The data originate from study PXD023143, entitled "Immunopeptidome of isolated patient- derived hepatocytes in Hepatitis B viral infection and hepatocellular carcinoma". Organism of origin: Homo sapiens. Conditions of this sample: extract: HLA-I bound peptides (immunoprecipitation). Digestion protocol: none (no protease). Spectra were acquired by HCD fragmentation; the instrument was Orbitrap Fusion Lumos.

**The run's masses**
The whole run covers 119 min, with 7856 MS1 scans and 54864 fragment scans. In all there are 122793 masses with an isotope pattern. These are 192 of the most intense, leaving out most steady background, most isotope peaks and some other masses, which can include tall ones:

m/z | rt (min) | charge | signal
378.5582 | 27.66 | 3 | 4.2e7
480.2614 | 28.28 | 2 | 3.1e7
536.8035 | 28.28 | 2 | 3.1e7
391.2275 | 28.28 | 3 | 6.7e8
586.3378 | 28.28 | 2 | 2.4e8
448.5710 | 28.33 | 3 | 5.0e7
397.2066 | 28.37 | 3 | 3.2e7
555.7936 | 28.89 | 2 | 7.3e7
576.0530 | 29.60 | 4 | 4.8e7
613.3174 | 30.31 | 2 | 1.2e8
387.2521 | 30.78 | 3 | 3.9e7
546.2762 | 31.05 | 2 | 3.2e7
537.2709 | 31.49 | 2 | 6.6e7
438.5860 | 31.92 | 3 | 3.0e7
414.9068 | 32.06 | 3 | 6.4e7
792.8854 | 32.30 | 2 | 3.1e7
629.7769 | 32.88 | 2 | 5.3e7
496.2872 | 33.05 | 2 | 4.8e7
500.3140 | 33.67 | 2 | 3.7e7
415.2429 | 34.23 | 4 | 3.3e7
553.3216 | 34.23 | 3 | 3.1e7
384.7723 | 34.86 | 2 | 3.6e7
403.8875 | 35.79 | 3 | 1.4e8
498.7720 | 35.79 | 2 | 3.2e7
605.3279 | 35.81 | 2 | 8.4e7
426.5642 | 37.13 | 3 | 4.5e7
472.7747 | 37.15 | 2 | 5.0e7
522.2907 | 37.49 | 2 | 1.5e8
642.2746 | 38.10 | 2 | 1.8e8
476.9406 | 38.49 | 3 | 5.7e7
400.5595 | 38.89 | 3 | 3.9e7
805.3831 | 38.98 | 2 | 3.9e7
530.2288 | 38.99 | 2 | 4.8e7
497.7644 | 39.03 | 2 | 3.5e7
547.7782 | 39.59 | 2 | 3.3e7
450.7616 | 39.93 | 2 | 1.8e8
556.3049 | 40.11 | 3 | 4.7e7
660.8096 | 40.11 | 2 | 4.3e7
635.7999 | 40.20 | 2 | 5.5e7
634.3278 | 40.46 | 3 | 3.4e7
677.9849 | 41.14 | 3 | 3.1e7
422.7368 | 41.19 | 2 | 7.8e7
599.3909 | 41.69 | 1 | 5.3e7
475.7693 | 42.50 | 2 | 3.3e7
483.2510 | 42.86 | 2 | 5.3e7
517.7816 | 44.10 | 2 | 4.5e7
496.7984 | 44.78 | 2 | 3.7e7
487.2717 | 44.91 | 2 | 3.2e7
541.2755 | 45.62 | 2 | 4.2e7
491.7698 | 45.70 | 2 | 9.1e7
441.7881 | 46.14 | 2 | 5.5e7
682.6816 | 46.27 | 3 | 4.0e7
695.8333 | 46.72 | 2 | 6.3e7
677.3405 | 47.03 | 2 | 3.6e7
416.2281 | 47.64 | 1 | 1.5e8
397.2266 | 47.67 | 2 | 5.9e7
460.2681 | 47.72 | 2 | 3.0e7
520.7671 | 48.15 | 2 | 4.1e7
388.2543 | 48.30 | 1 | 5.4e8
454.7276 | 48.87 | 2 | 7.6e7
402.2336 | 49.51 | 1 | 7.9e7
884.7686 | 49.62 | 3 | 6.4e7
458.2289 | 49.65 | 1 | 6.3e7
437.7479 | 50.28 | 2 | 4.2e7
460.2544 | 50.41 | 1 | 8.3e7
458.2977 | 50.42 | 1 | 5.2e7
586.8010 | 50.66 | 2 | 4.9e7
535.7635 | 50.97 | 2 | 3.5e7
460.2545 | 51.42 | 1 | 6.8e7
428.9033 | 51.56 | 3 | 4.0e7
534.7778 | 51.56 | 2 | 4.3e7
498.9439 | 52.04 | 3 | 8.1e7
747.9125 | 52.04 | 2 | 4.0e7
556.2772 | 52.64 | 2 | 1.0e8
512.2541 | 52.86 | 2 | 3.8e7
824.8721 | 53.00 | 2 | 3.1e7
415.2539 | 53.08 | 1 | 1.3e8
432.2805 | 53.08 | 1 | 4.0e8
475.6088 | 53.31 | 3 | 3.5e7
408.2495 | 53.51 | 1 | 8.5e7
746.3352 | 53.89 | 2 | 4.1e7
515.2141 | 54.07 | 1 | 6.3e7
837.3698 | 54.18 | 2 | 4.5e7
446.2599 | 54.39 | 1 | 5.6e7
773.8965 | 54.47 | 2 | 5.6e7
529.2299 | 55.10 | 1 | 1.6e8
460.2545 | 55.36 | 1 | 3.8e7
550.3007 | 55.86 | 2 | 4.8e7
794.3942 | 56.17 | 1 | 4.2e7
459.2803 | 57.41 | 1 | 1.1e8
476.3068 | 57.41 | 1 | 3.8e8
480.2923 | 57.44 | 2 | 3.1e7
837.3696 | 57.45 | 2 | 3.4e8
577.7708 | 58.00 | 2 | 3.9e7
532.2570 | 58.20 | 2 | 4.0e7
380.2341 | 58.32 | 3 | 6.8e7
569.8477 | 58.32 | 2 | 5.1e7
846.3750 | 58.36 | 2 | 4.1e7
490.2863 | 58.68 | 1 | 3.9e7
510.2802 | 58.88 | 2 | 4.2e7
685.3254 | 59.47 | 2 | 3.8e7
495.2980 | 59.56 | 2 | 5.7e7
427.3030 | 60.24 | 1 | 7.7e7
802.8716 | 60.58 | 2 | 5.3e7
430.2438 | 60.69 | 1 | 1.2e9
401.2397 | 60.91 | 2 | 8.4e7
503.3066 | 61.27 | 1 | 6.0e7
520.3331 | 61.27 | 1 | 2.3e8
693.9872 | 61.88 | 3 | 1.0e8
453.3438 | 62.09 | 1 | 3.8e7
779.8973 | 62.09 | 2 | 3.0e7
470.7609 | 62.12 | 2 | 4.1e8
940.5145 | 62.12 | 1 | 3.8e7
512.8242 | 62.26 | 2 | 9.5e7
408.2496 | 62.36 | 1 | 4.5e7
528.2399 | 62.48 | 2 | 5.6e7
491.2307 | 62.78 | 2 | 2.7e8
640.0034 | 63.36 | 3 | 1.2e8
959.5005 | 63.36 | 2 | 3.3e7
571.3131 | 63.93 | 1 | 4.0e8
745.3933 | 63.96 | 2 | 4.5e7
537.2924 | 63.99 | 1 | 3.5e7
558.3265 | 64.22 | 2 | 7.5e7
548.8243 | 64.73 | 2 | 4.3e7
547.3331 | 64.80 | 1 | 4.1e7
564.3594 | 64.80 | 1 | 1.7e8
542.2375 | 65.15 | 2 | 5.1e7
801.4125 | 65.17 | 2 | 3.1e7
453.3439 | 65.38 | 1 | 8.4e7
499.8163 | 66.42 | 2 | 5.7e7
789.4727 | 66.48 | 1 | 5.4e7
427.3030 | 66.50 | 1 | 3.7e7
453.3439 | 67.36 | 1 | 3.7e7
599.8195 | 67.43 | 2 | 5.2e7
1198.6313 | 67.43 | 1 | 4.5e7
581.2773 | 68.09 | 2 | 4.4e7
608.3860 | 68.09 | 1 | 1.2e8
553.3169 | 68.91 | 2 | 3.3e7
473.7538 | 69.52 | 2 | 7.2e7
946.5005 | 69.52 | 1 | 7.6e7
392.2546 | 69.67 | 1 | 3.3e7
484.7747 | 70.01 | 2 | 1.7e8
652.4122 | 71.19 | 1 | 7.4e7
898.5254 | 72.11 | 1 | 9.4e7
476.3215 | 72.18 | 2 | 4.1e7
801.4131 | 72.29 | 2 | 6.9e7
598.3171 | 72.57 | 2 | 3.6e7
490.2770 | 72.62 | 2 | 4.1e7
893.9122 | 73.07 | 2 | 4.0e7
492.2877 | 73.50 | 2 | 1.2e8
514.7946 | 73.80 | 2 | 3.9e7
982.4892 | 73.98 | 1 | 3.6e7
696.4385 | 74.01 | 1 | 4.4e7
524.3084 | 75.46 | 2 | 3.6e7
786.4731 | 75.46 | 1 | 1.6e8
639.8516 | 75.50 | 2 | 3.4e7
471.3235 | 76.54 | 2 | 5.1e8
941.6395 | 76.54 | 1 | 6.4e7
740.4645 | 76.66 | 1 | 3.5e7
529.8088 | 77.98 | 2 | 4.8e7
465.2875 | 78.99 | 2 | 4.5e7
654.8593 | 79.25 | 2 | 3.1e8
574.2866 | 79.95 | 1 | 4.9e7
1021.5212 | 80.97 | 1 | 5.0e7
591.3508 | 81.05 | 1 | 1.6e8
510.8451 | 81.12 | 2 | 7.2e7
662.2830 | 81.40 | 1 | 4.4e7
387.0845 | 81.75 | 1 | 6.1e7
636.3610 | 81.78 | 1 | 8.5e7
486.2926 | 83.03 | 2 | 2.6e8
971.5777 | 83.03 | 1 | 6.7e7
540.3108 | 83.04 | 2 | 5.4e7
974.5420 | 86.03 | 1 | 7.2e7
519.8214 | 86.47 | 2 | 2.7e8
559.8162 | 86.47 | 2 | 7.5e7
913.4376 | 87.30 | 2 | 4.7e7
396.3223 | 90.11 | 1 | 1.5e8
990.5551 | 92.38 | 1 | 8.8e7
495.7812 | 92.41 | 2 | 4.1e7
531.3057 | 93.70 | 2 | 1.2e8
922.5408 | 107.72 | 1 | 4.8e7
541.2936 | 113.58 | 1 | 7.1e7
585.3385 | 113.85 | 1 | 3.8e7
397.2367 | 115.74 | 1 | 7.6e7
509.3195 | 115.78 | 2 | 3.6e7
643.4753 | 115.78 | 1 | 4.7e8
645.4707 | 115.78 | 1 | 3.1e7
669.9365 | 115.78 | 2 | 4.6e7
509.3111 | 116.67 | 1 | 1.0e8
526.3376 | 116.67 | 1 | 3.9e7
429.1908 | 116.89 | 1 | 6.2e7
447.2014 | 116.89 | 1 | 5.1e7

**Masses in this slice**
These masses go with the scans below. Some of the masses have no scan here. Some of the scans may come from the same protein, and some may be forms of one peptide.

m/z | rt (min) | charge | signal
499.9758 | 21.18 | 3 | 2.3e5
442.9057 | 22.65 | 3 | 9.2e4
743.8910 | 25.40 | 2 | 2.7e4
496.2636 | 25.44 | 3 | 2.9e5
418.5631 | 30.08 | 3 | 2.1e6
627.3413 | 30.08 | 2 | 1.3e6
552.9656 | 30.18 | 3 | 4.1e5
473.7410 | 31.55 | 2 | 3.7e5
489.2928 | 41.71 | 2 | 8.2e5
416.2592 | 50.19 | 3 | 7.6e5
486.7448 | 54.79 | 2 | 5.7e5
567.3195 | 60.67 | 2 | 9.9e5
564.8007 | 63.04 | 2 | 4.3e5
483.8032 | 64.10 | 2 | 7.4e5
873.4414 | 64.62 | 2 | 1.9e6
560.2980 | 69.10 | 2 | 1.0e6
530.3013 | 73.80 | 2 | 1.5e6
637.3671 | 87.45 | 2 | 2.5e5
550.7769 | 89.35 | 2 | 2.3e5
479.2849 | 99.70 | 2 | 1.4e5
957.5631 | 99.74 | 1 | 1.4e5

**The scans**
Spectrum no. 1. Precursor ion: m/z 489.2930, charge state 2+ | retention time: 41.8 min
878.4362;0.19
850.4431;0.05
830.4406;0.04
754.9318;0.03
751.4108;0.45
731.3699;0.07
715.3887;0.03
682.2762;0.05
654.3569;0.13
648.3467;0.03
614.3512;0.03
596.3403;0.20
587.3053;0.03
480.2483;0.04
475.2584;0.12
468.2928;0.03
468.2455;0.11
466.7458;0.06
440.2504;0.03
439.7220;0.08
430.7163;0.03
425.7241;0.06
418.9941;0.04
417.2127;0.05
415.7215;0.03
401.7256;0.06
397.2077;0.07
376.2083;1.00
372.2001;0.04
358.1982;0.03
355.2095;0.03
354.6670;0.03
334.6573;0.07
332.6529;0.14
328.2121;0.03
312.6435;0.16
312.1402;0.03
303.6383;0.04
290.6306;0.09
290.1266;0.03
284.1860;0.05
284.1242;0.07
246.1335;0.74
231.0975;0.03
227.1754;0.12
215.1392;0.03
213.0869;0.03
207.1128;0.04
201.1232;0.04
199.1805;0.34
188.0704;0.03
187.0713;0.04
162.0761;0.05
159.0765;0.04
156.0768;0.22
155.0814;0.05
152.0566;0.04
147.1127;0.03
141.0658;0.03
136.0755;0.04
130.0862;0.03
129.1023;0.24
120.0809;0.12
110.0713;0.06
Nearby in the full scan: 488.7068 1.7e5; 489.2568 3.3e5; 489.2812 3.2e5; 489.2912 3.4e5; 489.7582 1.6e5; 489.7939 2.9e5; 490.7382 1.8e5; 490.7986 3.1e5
Peak annotations: 156.0768 y1 | 355.2095 y3 | 468.2928 y4 | 654.3569 y6 | 751.4108 y7 | 376.2083 y7^2 | 227.1754 b2 | 199.1805 a2 | 284.1242 PGE internal | 397.2077 LPGE internal | 468.2455 PGELA internal | 596.3403 PGELAK internal | 110.0713 immonium H
Suggested sequence: LLPGELAKH
Estimated confidence: 99%
From: Histone H2B type 1-C/E/F/G/I (H2BC4, P62807) (or a close relative)

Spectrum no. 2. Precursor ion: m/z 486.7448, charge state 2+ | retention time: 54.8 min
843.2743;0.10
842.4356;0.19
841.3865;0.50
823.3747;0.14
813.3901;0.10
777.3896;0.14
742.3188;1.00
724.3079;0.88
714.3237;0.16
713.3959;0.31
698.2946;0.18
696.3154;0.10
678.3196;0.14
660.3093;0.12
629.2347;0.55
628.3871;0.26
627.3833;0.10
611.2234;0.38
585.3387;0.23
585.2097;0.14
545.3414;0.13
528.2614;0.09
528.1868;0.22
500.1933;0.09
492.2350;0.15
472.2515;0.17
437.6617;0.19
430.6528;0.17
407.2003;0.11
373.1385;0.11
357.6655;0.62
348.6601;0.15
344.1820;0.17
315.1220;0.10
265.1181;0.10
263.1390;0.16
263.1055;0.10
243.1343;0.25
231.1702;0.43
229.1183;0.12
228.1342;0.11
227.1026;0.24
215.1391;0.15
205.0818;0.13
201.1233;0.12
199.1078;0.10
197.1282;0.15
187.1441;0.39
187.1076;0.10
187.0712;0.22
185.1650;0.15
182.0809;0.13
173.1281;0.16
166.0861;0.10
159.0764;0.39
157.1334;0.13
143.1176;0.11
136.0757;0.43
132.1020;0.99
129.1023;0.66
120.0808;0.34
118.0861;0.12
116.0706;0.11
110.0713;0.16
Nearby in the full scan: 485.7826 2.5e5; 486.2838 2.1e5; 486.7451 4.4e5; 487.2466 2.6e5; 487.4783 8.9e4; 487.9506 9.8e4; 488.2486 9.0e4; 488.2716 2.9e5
Peak annotations: 132.1020 y1 | 231.1702 y2 | 187.0712 b2 | 528.1868 b5 | 629.2347 b6 | 315.1220 b6^2 | 742.3188 b7 | 841.3865 b8 | 611.2234 b6-H2O | 678.3196 b7-CH4SO | 724.3079 b7-H2O | 777.3896 b8-CH4SO | 823.3747 b8-H2O | 159.0764 a2 | 500.1933 a5 | 714.3237 a7 | 813.3901 a8 | 110.0713 immonium H
Suggested sequence: DAM[+15.9949]GHTIVL
Estimated confidence: 99%
From: GTPase IMAP family member 2 (GIMAP2, Q9UG22)

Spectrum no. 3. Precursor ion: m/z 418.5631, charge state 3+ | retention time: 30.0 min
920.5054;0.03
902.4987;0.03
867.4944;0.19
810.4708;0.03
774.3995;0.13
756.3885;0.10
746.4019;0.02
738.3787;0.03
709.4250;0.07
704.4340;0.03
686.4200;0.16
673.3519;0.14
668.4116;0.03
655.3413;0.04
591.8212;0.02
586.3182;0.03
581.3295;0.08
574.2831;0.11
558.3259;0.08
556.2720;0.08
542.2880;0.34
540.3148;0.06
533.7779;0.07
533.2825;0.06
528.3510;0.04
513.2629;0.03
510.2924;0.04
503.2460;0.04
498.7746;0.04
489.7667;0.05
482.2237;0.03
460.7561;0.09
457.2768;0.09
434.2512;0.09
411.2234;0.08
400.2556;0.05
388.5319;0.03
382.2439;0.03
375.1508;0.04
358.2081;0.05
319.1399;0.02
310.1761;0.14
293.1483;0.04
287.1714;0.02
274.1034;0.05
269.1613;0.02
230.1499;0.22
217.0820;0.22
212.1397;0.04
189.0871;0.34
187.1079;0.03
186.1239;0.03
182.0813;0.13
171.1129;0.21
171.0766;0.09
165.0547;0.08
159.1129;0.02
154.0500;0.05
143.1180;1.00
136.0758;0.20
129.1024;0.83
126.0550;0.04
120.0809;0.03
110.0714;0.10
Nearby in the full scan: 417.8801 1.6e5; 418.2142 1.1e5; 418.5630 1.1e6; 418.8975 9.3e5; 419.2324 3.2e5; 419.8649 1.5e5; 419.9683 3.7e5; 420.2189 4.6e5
Peak annotations: 182.0813 y1 | 310.1761 y2 | 411.2234 y3 | 510.2924 y4 | 581.3295 y5 | 709.4250 y6 | 810.4708 y7 | 867.4944 y8 | 434.2512 y8^2 | 498.7746 y9^2 | 542.2880 y10^2 | 591.8212 y11^2 | 171.1129 b2 | 673.3519 b7 | 293.1483 y2-NH3 | 489.7667 y9-H2O^2 | 533.2825 y10-H2O^2 | 533.7779 y10-NH3^2 | 655.3413 b7-H2O | 143.1180 a2 | 230.1499 a3 | 159.1129 VS-CO internal | 187.1079 VS internal | 189.0871 SE-CO internal | 217.0820 SE internal | 269.1613 GTK-H2O internal | 274.1034 SEG internal | 287.1714 GTK internal | 358.2081 GTKA internal | 375.1508 SEGT internal | 400.2556 TKAV internal | 136.0758 immonium Y
Suggested sequence: AVSEGTKAVTKY
Estimated confidence: 99%
From: Histone H2B type 1-C/E/F/G/I (H2BC4, P62807) (or a close relative)

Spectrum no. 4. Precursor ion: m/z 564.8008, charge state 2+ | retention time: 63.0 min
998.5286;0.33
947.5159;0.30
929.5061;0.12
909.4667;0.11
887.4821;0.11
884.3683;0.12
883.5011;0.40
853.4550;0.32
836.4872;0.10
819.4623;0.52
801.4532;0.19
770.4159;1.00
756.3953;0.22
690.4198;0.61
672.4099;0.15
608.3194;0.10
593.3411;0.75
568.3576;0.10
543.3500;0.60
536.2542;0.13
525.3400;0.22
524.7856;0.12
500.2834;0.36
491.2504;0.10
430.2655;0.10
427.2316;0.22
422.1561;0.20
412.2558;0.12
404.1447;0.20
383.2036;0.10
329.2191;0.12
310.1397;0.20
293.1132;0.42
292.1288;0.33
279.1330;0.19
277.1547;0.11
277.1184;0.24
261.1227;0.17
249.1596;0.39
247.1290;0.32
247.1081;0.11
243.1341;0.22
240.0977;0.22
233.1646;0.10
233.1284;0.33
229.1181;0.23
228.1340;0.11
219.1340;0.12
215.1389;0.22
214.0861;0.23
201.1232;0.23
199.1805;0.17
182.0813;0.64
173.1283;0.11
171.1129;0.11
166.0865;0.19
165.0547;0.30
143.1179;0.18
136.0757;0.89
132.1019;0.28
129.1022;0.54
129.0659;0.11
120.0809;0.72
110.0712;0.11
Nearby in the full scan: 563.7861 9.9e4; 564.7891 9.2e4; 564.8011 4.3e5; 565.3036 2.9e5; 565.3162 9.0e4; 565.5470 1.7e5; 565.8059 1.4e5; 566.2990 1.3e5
Peak annotations: 182.0813 y1 | 310.1397 y2 | 329.2191 b3 | 430.2655 b4 | 543.3500 b5 | 690.4198 b6 | 819.4623 b7 | 947.5159 b8 | 292.1288 y2-H2O | 293.1132 y2-NH3 | 422.1561 y3-NH3 | 412.2558 b4-H2O | 525.3400 b5-H2O | 672.4099 b6-H2O | 801.4532 b7-H2O | 929.5061 b8-H2O | 491.2504 TLFE internal | 120.0809 immonium F | 136.0757 immonium Y
Suggested sequence: KTVTLFEQY
Estimated confidence: 99%
From: Syndetin (VPS50, Q96JG6)

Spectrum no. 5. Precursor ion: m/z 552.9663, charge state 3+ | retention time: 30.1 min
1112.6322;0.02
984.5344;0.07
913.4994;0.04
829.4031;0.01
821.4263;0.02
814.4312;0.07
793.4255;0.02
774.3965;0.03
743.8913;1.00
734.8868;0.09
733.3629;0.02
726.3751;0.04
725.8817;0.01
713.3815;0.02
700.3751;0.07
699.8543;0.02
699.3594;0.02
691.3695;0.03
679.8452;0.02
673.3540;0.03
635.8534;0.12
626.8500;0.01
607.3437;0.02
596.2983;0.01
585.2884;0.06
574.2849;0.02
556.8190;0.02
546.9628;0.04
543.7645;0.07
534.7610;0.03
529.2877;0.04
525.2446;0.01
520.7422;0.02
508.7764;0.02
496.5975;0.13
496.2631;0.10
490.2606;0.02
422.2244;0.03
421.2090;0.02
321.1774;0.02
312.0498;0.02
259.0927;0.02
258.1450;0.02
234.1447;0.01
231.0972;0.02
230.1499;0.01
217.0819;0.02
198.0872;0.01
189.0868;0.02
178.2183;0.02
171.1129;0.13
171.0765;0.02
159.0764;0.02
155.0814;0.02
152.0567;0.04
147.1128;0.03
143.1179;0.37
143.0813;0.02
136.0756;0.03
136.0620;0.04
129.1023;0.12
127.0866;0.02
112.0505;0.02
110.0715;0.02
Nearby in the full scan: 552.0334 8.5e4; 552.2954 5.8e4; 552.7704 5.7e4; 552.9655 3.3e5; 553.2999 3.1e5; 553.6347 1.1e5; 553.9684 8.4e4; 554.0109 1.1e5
Compared with scan 3, this peptide measures about 403.21 Da heavier. Recurring here: that scan's b2 and b7. Shifted by that mass: that scan's y1 to 585.2884 (y5 here), y2 to 713.3815 (y6 here), y3 to 814.4312 (y7 here), y4 to 913.4994 (y8 here), y5 to 984.5344 (y9 here).
Peak annotations: 147.1128 y1 | 234.1447 y2 | 321.1774 y3 | 422.2244 y4 | 585.2884 y5 | 713.3815 y6 | 814.4312 y7 | 913.4994 y8 | 984.5344 y9 | 1112.6322 y10 | 556.8190 y10^2 | 607.3437 y11^2 | 635.8534 y12^2 | 700.3751 y13^2 | 743.8913 y14^2 | 496.2631 y14^3 | 793.4255 y15^2 | 529.2877 y15^3 | 171.1129 b2 | 258.1450 b3 | 673.3540 b7 | 129.1023 y1-H2O | 626.8500 y12-H2O^2 | 691.3695 y13-H2O^2 | 734.8868 y14-H2O^2 | 726.3751 b8-H2O | 143.1179 a2 | 230.1499 a3 | 546.9628 precursor-H2O^3 | 159.0764 GT internal | 171.0765 TS-H2O internal | 189.0868 TS internal | 217.0819 SE internal | 136.0756 immonium Y | 496.5975 y14^3 isotope
Suggested sequence: AVSEGTKAVTKYTSSK
Estimated confidence: 99%
From: Histone H2B type 1-C/E/F/G/I (H2BC4, P62807) (or a close relative)

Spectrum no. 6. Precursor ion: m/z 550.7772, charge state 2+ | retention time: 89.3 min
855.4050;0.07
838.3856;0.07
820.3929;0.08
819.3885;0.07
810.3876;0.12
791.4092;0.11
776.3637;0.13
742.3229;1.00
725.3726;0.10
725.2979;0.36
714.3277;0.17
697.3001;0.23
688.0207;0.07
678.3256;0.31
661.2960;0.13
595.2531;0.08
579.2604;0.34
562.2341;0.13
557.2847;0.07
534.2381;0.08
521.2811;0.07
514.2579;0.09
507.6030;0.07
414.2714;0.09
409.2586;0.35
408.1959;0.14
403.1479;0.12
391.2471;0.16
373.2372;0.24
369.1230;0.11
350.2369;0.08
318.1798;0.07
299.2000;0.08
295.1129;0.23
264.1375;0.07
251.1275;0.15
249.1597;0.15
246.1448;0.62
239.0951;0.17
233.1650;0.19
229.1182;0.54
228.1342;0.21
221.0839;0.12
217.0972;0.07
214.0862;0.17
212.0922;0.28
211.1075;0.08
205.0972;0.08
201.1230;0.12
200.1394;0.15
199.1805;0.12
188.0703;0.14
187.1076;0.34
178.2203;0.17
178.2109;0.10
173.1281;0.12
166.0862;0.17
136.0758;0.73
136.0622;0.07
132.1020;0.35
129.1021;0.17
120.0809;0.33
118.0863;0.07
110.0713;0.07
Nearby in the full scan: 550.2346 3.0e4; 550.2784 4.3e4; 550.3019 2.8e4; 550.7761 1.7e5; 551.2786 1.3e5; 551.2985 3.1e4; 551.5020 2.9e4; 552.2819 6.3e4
Peak annotations: 132.1020 y1 | 246.1448 y2 | 295.1129 b2 | 408.1959 b3 | 579.2604 b5 | 742.3229 b6 | 855.4050 b7 | 228.1342 y2-H2O | 229.1182 y2-NH3 | 562.2341 b5-NH3 | 678.3256 b6-CH4SO | 725.2979 b6-NH3 | 791.4092 b7-CH4SO | 838.3856 b7-NH3 | 714.3277 a6 | 120.0809 immonium F | 136.0758 immonium Y
Suggested sequence: FM[+15.9949]LGNYINL
Estimated confidence: 99%
From: Interferon-induced protein 44-like (IFI44L, Q53G44)

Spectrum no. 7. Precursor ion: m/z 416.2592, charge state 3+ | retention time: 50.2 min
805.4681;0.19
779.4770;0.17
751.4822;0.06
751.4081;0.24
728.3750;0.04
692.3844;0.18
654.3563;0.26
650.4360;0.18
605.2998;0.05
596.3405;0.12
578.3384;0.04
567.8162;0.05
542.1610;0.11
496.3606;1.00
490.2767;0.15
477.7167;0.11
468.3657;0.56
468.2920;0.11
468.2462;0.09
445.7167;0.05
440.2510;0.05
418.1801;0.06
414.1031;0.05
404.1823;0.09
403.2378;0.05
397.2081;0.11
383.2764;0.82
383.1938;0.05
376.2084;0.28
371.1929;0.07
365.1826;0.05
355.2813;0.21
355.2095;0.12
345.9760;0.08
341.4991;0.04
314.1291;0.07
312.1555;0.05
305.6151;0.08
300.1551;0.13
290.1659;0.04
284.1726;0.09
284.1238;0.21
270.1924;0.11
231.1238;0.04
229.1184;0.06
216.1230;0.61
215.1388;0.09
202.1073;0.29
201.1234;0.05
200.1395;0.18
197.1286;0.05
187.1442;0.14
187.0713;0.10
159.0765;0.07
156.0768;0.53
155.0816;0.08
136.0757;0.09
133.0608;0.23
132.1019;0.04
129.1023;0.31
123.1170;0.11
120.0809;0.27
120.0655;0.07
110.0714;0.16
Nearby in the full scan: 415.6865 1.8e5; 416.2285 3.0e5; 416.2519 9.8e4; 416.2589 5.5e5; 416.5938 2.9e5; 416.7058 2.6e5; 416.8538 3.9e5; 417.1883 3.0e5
Relative to scan 1, the neutral mass is about 269.18 Da heavier. Recurring here: scan 1's y1, y3, y4, y6, y7 and y7^2. Shifted by that mass: scan 1's b2 to 496.3606 (b4 here).
Peak annotations: 156.0768 y1 | 284.1726 y2 | 355.2095 y3 | 468.2920 y4 | 654.3563 y6 | 751.4081 y7 | 376.2084 y7^2 | 270.1924 b2 | 383.2764 b3 | 496.3606 b4 | 650.4360 b6 | 779.4770 b7 | 290.1659 y5-H2O^2 | 355.2813 a3 | 468.3657 a4 | 751.4822 a7 | 155.0816 PG internal | 159.0765 GE-CO internal | 187.0713 GE internal | 200.1395 AK internal | 284.1238 PGE internal | 300.1551 GEL internal | 371.1929 GELA internal | 397.2081 LPGE internal | 468.2462 PGELA internal | 596.3405 PGELAK internal | 110.0714 immonium H
Suggested sequence: RLLLPGELAKH
Estimated confidence: 99%
From: Histone H2B type 1-C/E/F/G/I (H2BC4, P62807) (or a close relative)

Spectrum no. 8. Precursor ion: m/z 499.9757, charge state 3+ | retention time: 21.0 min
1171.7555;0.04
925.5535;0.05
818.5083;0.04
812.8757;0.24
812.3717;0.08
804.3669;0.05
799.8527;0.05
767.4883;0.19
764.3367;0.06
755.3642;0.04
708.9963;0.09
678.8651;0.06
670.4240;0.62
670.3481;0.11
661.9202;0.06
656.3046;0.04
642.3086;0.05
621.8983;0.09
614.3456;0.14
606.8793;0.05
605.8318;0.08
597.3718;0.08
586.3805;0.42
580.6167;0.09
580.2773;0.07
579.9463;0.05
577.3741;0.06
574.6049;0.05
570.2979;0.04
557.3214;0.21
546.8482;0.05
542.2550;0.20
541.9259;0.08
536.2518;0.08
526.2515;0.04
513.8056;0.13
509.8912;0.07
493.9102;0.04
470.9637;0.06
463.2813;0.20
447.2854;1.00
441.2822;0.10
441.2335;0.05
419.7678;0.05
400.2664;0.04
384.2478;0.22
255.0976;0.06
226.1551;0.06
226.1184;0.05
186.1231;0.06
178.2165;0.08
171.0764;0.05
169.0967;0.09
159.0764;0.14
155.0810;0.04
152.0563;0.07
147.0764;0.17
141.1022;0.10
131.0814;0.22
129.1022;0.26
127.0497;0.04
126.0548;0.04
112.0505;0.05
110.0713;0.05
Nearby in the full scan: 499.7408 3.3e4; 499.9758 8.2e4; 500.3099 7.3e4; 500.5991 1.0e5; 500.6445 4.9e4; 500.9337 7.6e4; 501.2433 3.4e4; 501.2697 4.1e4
Peak annotations: 818.5083 y8 | 1171.7555 y11 | 586.3805 y11^2 | 621.8983 y12^2 | 670.4240 y13^2 | 447.2854 y13^3 | 470.9637 y14^3 | 159.0764 b2 | 129.1022 y1-H2O | 577.3741 y11-H2O^2 | 131.0814 a2
Suggested sequence: SAPAPKKGSKKAVTK
Estimated confidence: 90%
From: Histone H2B type 1-C/E/F/G/I (H2BC4, P62807) (or a close relative)

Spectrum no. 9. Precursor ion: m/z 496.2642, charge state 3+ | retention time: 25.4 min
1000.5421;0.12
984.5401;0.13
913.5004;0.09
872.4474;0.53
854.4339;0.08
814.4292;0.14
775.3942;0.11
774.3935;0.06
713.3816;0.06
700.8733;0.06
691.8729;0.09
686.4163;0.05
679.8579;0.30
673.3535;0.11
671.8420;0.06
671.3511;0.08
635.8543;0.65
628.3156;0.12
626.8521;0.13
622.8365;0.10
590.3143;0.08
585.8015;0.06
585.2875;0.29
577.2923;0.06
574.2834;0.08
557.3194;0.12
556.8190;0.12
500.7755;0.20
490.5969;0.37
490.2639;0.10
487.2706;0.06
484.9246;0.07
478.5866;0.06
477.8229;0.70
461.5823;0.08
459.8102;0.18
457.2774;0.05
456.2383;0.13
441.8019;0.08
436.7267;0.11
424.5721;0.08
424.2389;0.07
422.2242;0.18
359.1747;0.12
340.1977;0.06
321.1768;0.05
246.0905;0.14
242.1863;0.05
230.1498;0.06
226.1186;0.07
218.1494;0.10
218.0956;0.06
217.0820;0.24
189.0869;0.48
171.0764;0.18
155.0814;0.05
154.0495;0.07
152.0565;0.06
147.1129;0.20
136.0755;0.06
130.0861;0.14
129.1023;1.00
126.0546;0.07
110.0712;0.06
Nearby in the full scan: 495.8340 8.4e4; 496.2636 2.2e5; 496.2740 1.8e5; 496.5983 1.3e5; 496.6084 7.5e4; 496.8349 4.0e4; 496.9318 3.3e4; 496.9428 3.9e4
Relative to scan 5, this peptide measures about 170.11 Da lighter. The peaks in common include scan 5's y4, y5, y6, y7, y8, y9, y10^2 and y12^2.
Peak annotations: 147.1129 y1 | 321.1768 y3 | 422.2242 y4 | 585.2875 y5 | 713.3816 y6 | 814.4292 y7 | 913.5004 y8 | 984.5401 y9 | 556.8190 y10^2 | 635.8543 y12^2 | 424.2389 y12^3 | 217.0820 b2 | 574.2834 b6 | 673.3535 b7 | 774.3935 b8 | 129.1023 y1-H2O | 130.0861 y1-NH3 | 626.8521 y12-H2O^2 | 189.0869 a2 | 490.2639 precursor-H2O^3 | 136.0755 immonium Y | 424.5721 y12^3 isotope | 557.3194 y10^2 isotope
Suggested sequence: SEGTKAVTKYTSSK
Estimated confidence: 99%
From: Histone H2B type 1-C/E/F/G/I (H2BC4, P62807) (or a close relative)

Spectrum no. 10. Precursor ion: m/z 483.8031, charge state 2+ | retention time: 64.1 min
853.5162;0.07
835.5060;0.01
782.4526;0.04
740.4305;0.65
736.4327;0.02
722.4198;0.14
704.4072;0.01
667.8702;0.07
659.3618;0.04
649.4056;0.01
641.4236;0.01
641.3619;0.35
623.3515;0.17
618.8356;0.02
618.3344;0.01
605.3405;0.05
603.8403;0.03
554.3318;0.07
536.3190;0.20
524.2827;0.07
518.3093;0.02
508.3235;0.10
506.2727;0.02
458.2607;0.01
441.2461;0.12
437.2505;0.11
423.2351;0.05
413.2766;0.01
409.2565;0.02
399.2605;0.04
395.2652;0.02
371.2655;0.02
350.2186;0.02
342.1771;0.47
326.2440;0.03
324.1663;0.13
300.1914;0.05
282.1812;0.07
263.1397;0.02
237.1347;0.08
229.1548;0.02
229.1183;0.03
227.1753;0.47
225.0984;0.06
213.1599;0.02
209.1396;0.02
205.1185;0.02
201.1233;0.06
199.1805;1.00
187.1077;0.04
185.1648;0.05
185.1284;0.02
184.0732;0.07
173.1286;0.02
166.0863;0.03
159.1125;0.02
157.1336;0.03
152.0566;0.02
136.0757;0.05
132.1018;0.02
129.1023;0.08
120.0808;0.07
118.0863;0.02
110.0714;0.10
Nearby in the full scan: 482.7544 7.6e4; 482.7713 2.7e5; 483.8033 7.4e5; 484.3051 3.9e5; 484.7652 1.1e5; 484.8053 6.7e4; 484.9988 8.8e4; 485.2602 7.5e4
Peak annotations: 118.0863 y1 | 205.1185 y2 | 342.1771 y3 | 441.2461 y4 | 554.3318 y5 | 641.3619 y6 | 740.4305 y7 | 853.5162 y8 | 227.1753 b2 | 326.2440 b3 | 413.2766 b4 | 187.1077 y2-H2O | 324.1663 y3-H2O | 423.2351 y4-H2O | 536.3190 y5-H2O | 623.3515 y6-H2O | 722.4198 y7-H2O | 835.5060 y8-H2O | 395.2652 b4-H2O | 199.1805 a2 | 173.1286 SI-CO internal | 185.1648 IV-CO internal | 201.1233 SI internal | 209.1396 VH-CO internal | 213.1599 IV internal | 225.0984 HS internal | 237.1347 VH internal | 282.1812 IVS-H2O internal | 300.1914 IVS internal | 350.2186 IVH internal | 399.2605 VSIV internal | 437.2505 SIVH internal | 110.0714 immonium H
Suggested sequence: IIVSIVHSV
Estimated confidence: 99%
From: Putative lipid scramblase CLPTM1 (CLPTM1, O96005)

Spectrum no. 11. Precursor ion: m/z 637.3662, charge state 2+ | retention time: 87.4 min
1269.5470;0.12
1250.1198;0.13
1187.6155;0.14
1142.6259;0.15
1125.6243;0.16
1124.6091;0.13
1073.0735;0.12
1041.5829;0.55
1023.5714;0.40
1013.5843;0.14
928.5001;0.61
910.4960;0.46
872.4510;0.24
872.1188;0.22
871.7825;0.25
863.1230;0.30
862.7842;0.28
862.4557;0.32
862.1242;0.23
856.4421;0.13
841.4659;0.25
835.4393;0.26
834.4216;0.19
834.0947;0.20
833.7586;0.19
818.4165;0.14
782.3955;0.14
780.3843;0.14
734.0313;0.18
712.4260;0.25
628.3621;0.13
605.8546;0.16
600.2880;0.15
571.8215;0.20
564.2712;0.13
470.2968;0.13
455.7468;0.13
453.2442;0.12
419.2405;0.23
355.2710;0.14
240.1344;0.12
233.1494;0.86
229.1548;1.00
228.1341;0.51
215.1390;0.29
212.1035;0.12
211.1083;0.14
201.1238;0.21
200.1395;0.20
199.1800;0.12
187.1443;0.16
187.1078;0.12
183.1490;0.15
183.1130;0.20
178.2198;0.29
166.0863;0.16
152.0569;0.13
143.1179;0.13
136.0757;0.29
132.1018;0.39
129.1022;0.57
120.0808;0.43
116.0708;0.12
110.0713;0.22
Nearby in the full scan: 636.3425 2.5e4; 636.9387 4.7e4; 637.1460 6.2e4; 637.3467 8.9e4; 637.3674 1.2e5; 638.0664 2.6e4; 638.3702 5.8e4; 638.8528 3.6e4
Peak annotations: 132.1018 y1 | 233.1494 y2 | 355.2710 b3 | 470.2968 b4 | 712.4260 b6 | 841.4659 b7 | 928.5001 b8 | 1041.5829 b9 | 1142.6259 b10 | 571.8215 b10^2 | 215.1390 y2-H2O | 910.4960 b8-H2O | 455.7468 b8-H2O^2 | 1023.5714 b9-H2O | 1124.6091 b10-H2O | 1013.5843 a9 | 628.3621 precursor-H2O^2
Suggested sequence: KLLDEIESLTL
Estimated confidence: 99%
From: Rab11 family-interacting protein 3 (RAB11FIP3, O75154)

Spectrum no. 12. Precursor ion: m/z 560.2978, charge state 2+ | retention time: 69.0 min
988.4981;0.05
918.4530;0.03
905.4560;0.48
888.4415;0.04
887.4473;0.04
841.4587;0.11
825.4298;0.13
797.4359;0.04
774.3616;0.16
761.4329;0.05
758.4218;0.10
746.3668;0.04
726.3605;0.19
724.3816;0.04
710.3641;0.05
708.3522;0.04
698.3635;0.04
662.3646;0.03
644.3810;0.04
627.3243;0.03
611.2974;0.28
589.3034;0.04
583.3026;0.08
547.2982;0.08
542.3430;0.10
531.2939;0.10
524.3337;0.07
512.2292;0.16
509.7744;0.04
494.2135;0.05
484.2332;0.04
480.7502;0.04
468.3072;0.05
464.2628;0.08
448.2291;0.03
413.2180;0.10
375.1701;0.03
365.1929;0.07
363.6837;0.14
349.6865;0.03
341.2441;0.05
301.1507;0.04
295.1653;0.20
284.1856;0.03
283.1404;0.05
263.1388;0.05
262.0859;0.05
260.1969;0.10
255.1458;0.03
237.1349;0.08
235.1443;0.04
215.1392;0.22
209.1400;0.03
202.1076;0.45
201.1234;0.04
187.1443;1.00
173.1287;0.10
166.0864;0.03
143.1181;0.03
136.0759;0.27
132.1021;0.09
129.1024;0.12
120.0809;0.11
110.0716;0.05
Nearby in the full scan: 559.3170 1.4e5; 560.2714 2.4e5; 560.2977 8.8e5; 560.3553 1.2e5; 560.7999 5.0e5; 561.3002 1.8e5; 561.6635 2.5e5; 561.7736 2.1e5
Peak annotations: 132.1021 y1 | 295.1653 y2 | 531.2939 y4 | 644.3810 y5 | 758.4218 y6 | 905.4560 y7 | 509.7744 y8^2 | 215.1392 b2 | 589.3034 b5 | 726.3605 b6 | 363.6837 b6^2 | 825.4298 b7 | 413.2180 b7^2 | 988.4981 b8 | 841.4587 y7-CH4SO | 662.3646 b6-CH4SO | 708.3522 b6-H2O | 761.4329 b7-CH4SO | 187.1443 a2 | 698.3635 a6 | 797.4359 a7 | 209.1400 HV-CO internal | 235.1443 VY-CO internal | 237.1349 HV internal | 262.0859 M[+15.9949]N internal | 263.1388 VY internal | 365.1929 NLH internal | 375.1701 LM[+15.9949]N internal | 464.2628 NLHV internal | 512.2292 M[+15.9949]NLH internal | 110.0716 immonium H | 136.0759 immonium Y
Suggested sequence: TLM[+15.9949]NLHVYI
Estimated confidence: 99%
From: Putative lipid scramblase CLPTM1 (CLPTM1, O96005)

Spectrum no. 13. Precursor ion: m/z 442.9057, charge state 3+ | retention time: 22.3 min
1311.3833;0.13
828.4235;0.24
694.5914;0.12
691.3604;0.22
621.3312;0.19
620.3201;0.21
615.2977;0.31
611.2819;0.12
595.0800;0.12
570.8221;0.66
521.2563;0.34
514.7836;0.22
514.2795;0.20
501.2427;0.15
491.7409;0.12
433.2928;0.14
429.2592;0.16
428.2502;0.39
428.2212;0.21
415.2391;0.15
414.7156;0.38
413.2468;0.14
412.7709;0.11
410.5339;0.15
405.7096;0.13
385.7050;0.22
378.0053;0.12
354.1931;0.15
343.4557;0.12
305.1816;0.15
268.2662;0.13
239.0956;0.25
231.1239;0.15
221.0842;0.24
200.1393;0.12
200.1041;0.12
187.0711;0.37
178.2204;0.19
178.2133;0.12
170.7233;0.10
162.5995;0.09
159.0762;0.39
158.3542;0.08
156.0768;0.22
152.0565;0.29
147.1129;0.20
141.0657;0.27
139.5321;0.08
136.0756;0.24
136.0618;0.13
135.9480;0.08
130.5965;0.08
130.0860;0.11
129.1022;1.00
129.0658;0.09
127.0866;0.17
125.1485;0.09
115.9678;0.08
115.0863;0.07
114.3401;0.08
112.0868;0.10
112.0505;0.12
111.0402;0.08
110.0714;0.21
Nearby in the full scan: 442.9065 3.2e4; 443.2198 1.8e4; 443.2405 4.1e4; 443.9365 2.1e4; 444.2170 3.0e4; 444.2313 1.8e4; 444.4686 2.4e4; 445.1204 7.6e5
Peak annotations: 147.1129 y1 | 305.1816 y3 | 521.2563 y5 | 620.3201 y6 | 691.3604 y7 | 828.4235 y8 | 414.7156 y8^2 | 514.2795 y10^2 | 570.8221 y11^2 | 187.0711 b2 | 354.1931 b7^2 | 129.1022 y1-H2O | 130.0860 y1-NH3 | 405.7096 y8-H2O^2 | 159.0762 a2 | 110.0714 immonium H | 514.7836 y10^2 isotope
Suggested sequence: GELAKHAVSEGTK
Estimated confidence: 99%
From: Histone H2B type 1-C/E/F/G/I (H2BC4, P62807) (or a close relative)

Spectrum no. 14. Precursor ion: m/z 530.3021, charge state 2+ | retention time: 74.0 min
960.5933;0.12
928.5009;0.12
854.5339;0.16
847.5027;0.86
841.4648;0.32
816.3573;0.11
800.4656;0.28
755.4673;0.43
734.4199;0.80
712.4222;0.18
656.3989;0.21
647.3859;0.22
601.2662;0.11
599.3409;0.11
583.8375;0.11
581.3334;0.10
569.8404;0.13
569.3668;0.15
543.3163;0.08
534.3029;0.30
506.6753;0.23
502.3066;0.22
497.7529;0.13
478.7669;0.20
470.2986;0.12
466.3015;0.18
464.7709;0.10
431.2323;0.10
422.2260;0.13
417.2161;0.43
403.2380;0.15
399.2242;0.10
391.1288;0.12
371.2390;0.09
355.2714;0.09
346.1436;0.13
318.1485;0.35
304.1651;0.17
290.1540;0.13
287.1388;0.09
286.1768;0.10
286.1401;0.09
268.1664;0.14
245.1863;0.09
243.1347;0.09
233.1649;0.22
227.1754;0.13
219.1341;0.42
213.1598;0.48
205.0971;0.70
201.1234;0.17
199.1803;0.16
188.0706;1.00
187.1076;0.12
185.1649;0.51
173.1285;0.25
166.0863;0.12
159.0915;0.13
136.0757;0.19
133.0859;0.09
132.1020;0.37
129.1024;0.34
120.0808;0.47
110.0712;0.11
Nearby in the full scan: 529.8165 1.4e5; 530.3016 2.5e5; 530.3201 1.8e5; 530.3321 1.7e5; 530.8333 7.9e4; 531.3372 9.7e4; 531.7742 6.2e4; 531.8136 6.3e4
Compared with scan 11, this peptide measures about 214.13 Da lighter. The peaks in common include scan 11's b3, b4, b6, b7, b8 and y1.
Peak annotations: 132.1020 y1 | 219.1341 y2 | 355.2714 b3 | 470.2986 b4 | 599.3409 b5 | 712.4222 b6 | 841.4648 b7 | 928.5009 b8 | 201.1234 y2-H2O | 581.3334 b5-H2O
Suggested sequence: KLLDEIESL
Estimated confidence: 90%
From: Rab11 family-interacting protein 3 (RAB11FIP3, O75154)

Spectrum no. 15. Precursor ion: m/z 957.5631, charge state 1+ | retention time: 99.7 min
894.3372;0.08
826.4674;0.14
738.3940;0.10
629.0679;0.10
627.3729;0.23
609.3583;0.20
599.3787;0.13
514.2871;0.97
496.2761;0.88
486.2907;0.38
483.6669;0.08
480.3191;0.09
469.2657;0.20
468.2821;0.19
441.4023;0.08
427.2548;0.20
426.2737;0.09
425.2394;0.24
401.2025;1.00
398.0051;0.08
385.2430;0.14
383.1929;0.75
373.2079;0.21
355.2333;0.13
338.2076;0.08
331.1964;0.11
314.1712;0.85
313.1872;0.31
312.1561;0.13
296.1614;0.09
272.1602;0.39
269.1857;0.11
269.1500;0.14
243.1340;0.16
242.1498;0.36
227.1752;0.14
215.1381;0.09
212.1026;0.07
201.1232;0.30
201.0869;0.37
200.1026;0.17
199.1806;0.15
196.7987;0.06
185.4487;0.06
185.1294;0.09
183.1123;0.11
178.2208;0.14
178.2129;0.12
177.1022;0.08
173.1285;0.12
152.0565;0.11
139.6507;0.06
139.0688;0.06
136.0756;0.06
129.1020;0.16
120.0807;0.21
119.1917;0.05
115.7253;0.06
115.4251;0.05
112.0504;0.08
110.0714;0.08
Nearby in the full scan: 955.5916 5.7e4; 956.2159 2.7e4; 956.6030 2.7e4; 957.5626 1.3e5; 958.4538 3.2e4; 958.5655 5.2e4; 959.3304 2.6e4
Peak annotations: 331.1964 y3 | 201.1232 b2 | 272.1602 b3 | 401.2025 b4 | 514.2871 b5 | 627.3729 b6 | 826.4674 b8 | 185.1294 y2-H2O | 313.1872 y3-H2O | 426.2737 y4-H2O | 427.2548 y4-NH3 | 383.1929 b4-H2O | 496.2761 b5-H2O | 609.3583 b6-H2O | 173.1285 a2 | 373.2079 a4 | 486.2907 a5 | 599.3787 a6 | 199.1806 LI-CO internal | 200.1026 QA internal | 201.0869 AE internal | 215.1381 EL-CO internal | 227.1752 LI internal | 242.1498 IQ internal | 243.1340 EL internal | 296.1614 LAE-H2O internal | 314.1712 LAE internal | 355.2333 LIQ internal
Suggested sequence: SLAELIQAL
Estimated confidence: 99%
From: Sestrin-2 (SESN2, P58004)

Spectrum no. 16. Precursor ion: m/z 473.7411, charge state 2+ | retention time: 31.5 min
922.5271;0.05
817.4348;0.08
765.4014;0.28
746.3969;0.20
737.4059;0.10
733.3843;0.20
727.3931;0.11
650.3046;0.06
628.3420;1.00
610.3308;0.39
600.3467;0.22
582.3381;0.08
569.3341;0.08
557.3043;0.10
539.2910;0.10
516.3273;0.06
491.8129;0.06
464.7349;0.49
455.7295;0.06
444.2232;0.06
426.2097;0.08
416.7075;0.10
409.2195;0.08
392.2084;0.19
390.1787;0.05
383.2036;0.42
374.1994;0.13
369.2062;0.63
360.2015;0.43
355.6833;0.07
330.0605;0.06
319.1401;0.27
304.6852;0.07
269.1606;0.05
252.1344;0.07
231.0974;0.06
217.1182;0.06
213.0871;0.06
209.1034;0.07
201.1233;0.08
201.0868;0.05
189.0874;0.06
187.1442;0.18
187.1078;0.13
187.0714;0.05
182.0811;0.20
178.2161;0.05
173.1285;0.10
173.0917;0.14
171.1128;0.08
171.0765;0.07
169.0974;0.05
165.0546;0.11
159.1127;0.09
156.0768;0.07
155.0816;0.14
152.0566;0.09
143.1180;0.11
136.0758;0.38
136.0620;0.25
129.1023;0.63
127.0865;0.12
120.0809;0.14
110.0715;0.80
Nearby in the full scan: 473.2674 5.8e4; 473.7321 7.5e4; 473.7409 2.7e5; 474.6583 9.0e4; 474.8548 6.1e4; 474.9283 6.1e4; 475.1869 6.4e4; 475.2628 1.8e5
Peak annotations: 182.0811 y1 | 319.1401 y2 | 390.1787 y3 | 252.1344 y4^2 | 746.3969 y6 | 817.4348 y7 | 409.2195 y7^2 | 201.0868 b2 | 444.2232 b4 | 557.3043 b5 | 628.3420 b6 | 765.4014 b7 | 383.2036 b7^2 | 426.2097 b4-H2O | 539.2910 b5-H2O | 610.3308 b6-H2O | 374.1994 b7-H2O^2 | 173.0917 a2 | 600.3467 a6 | 737.4059 a7 | 464.7349 precursor-H2O^2 | 209.1034 AH internal | 110.0715 immonium H | 136.0758 immonium Y
Suggested sequence: EASRLAHY
Estimated confidence: 99%
From: Histone H2B type 1-C/E/F/G/I (H2BC4, P62807) (or a close relative)

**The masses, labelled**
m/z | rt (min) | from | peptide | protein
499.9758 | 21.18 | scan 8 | SAPAPKKGSKKAVTK | H2BC4 (or a close relative)
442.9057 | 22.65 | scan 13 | GELAKHAVSEGTK | H2BC4 (or a close relative)
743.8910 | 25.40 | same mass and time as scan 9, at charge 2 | SEGTKAVTKYTSSK | H2BC4 (or a close relative)
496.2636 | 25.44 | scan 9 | SEGTKAVTKYTSSK | H2BC4 (or a close relative)
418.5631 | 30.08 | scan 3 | AVSEGTKAVTKY | H2BC4 (or a close relative)
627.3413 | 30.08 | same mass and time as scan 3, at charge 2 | AVSEGTKAVTKY | H2BC4 (or a close relative)
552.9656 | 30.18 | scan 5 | AVSEGTKAVTKYTSSK | H2BC4 (or a close relative)
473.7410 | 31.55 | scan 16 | EASRLAHY | H2BC4 (or a close relative)
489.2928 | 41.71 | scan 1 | LLPGELAKH | H2BC4 (or a close relative)
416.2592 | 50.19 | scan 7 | RLLLPGELAKH | H2BC4 (or a close relative)
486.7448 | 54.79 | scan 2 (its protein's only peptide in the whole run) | DAM[+15.9949]GHTIVL | GIMAP2 (rests on one peptide)
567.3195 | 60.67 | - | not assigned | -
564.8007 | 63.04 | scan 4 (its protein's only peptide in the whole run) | KTVTLFEQY | VPS50 (rests on one peptide)
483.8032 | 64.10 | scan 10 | IIVSIVHSV | CLPTM1
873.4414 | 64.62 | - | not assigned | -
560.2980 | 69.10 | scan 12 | TLM[+15.9949]NLHVYI | CLPTM1
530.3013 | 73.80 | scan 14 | KLLDEIESL | RAB11FIP3
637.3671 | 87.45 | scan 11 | KLLDEIESLTL | RAB11FIP3
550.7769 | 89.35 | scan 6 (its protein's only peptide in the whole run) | FM[+15.9949]LGNYINL | IFI44L (rests on one peptide)
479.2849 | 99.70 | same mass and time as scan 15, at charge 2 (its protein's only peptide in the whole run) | SLAELIQAL | SESN2 (rests on one peptide)
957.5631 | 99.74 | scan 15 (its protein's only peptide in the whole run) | SLAELIQAL | SESN2 (rests on one peptide)

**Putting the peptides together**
- Scans 1, 3, 5, 7, 8, 9, 13 and 16: 8 peptides of Histone H2B type 1-C/E/F/G/I (H2BC4, P62807). These scans cover residues 7-21, 77-84 and 100-126 of its 126 residues. Each could also come from a close relative.
- Scans 10 and 12: 2 peptides of Putative lipid scramblase CLPTM1 (CLPTM1, O96005). These scans cover residues 101-109 and 361-369 of its 669 residues.
- Scans 11 and 14: 2 peptides of Rab11 family-interacting protein 3 (RAB11FIP3, O75154). These scans cover residues 578-588 of its 756 residues.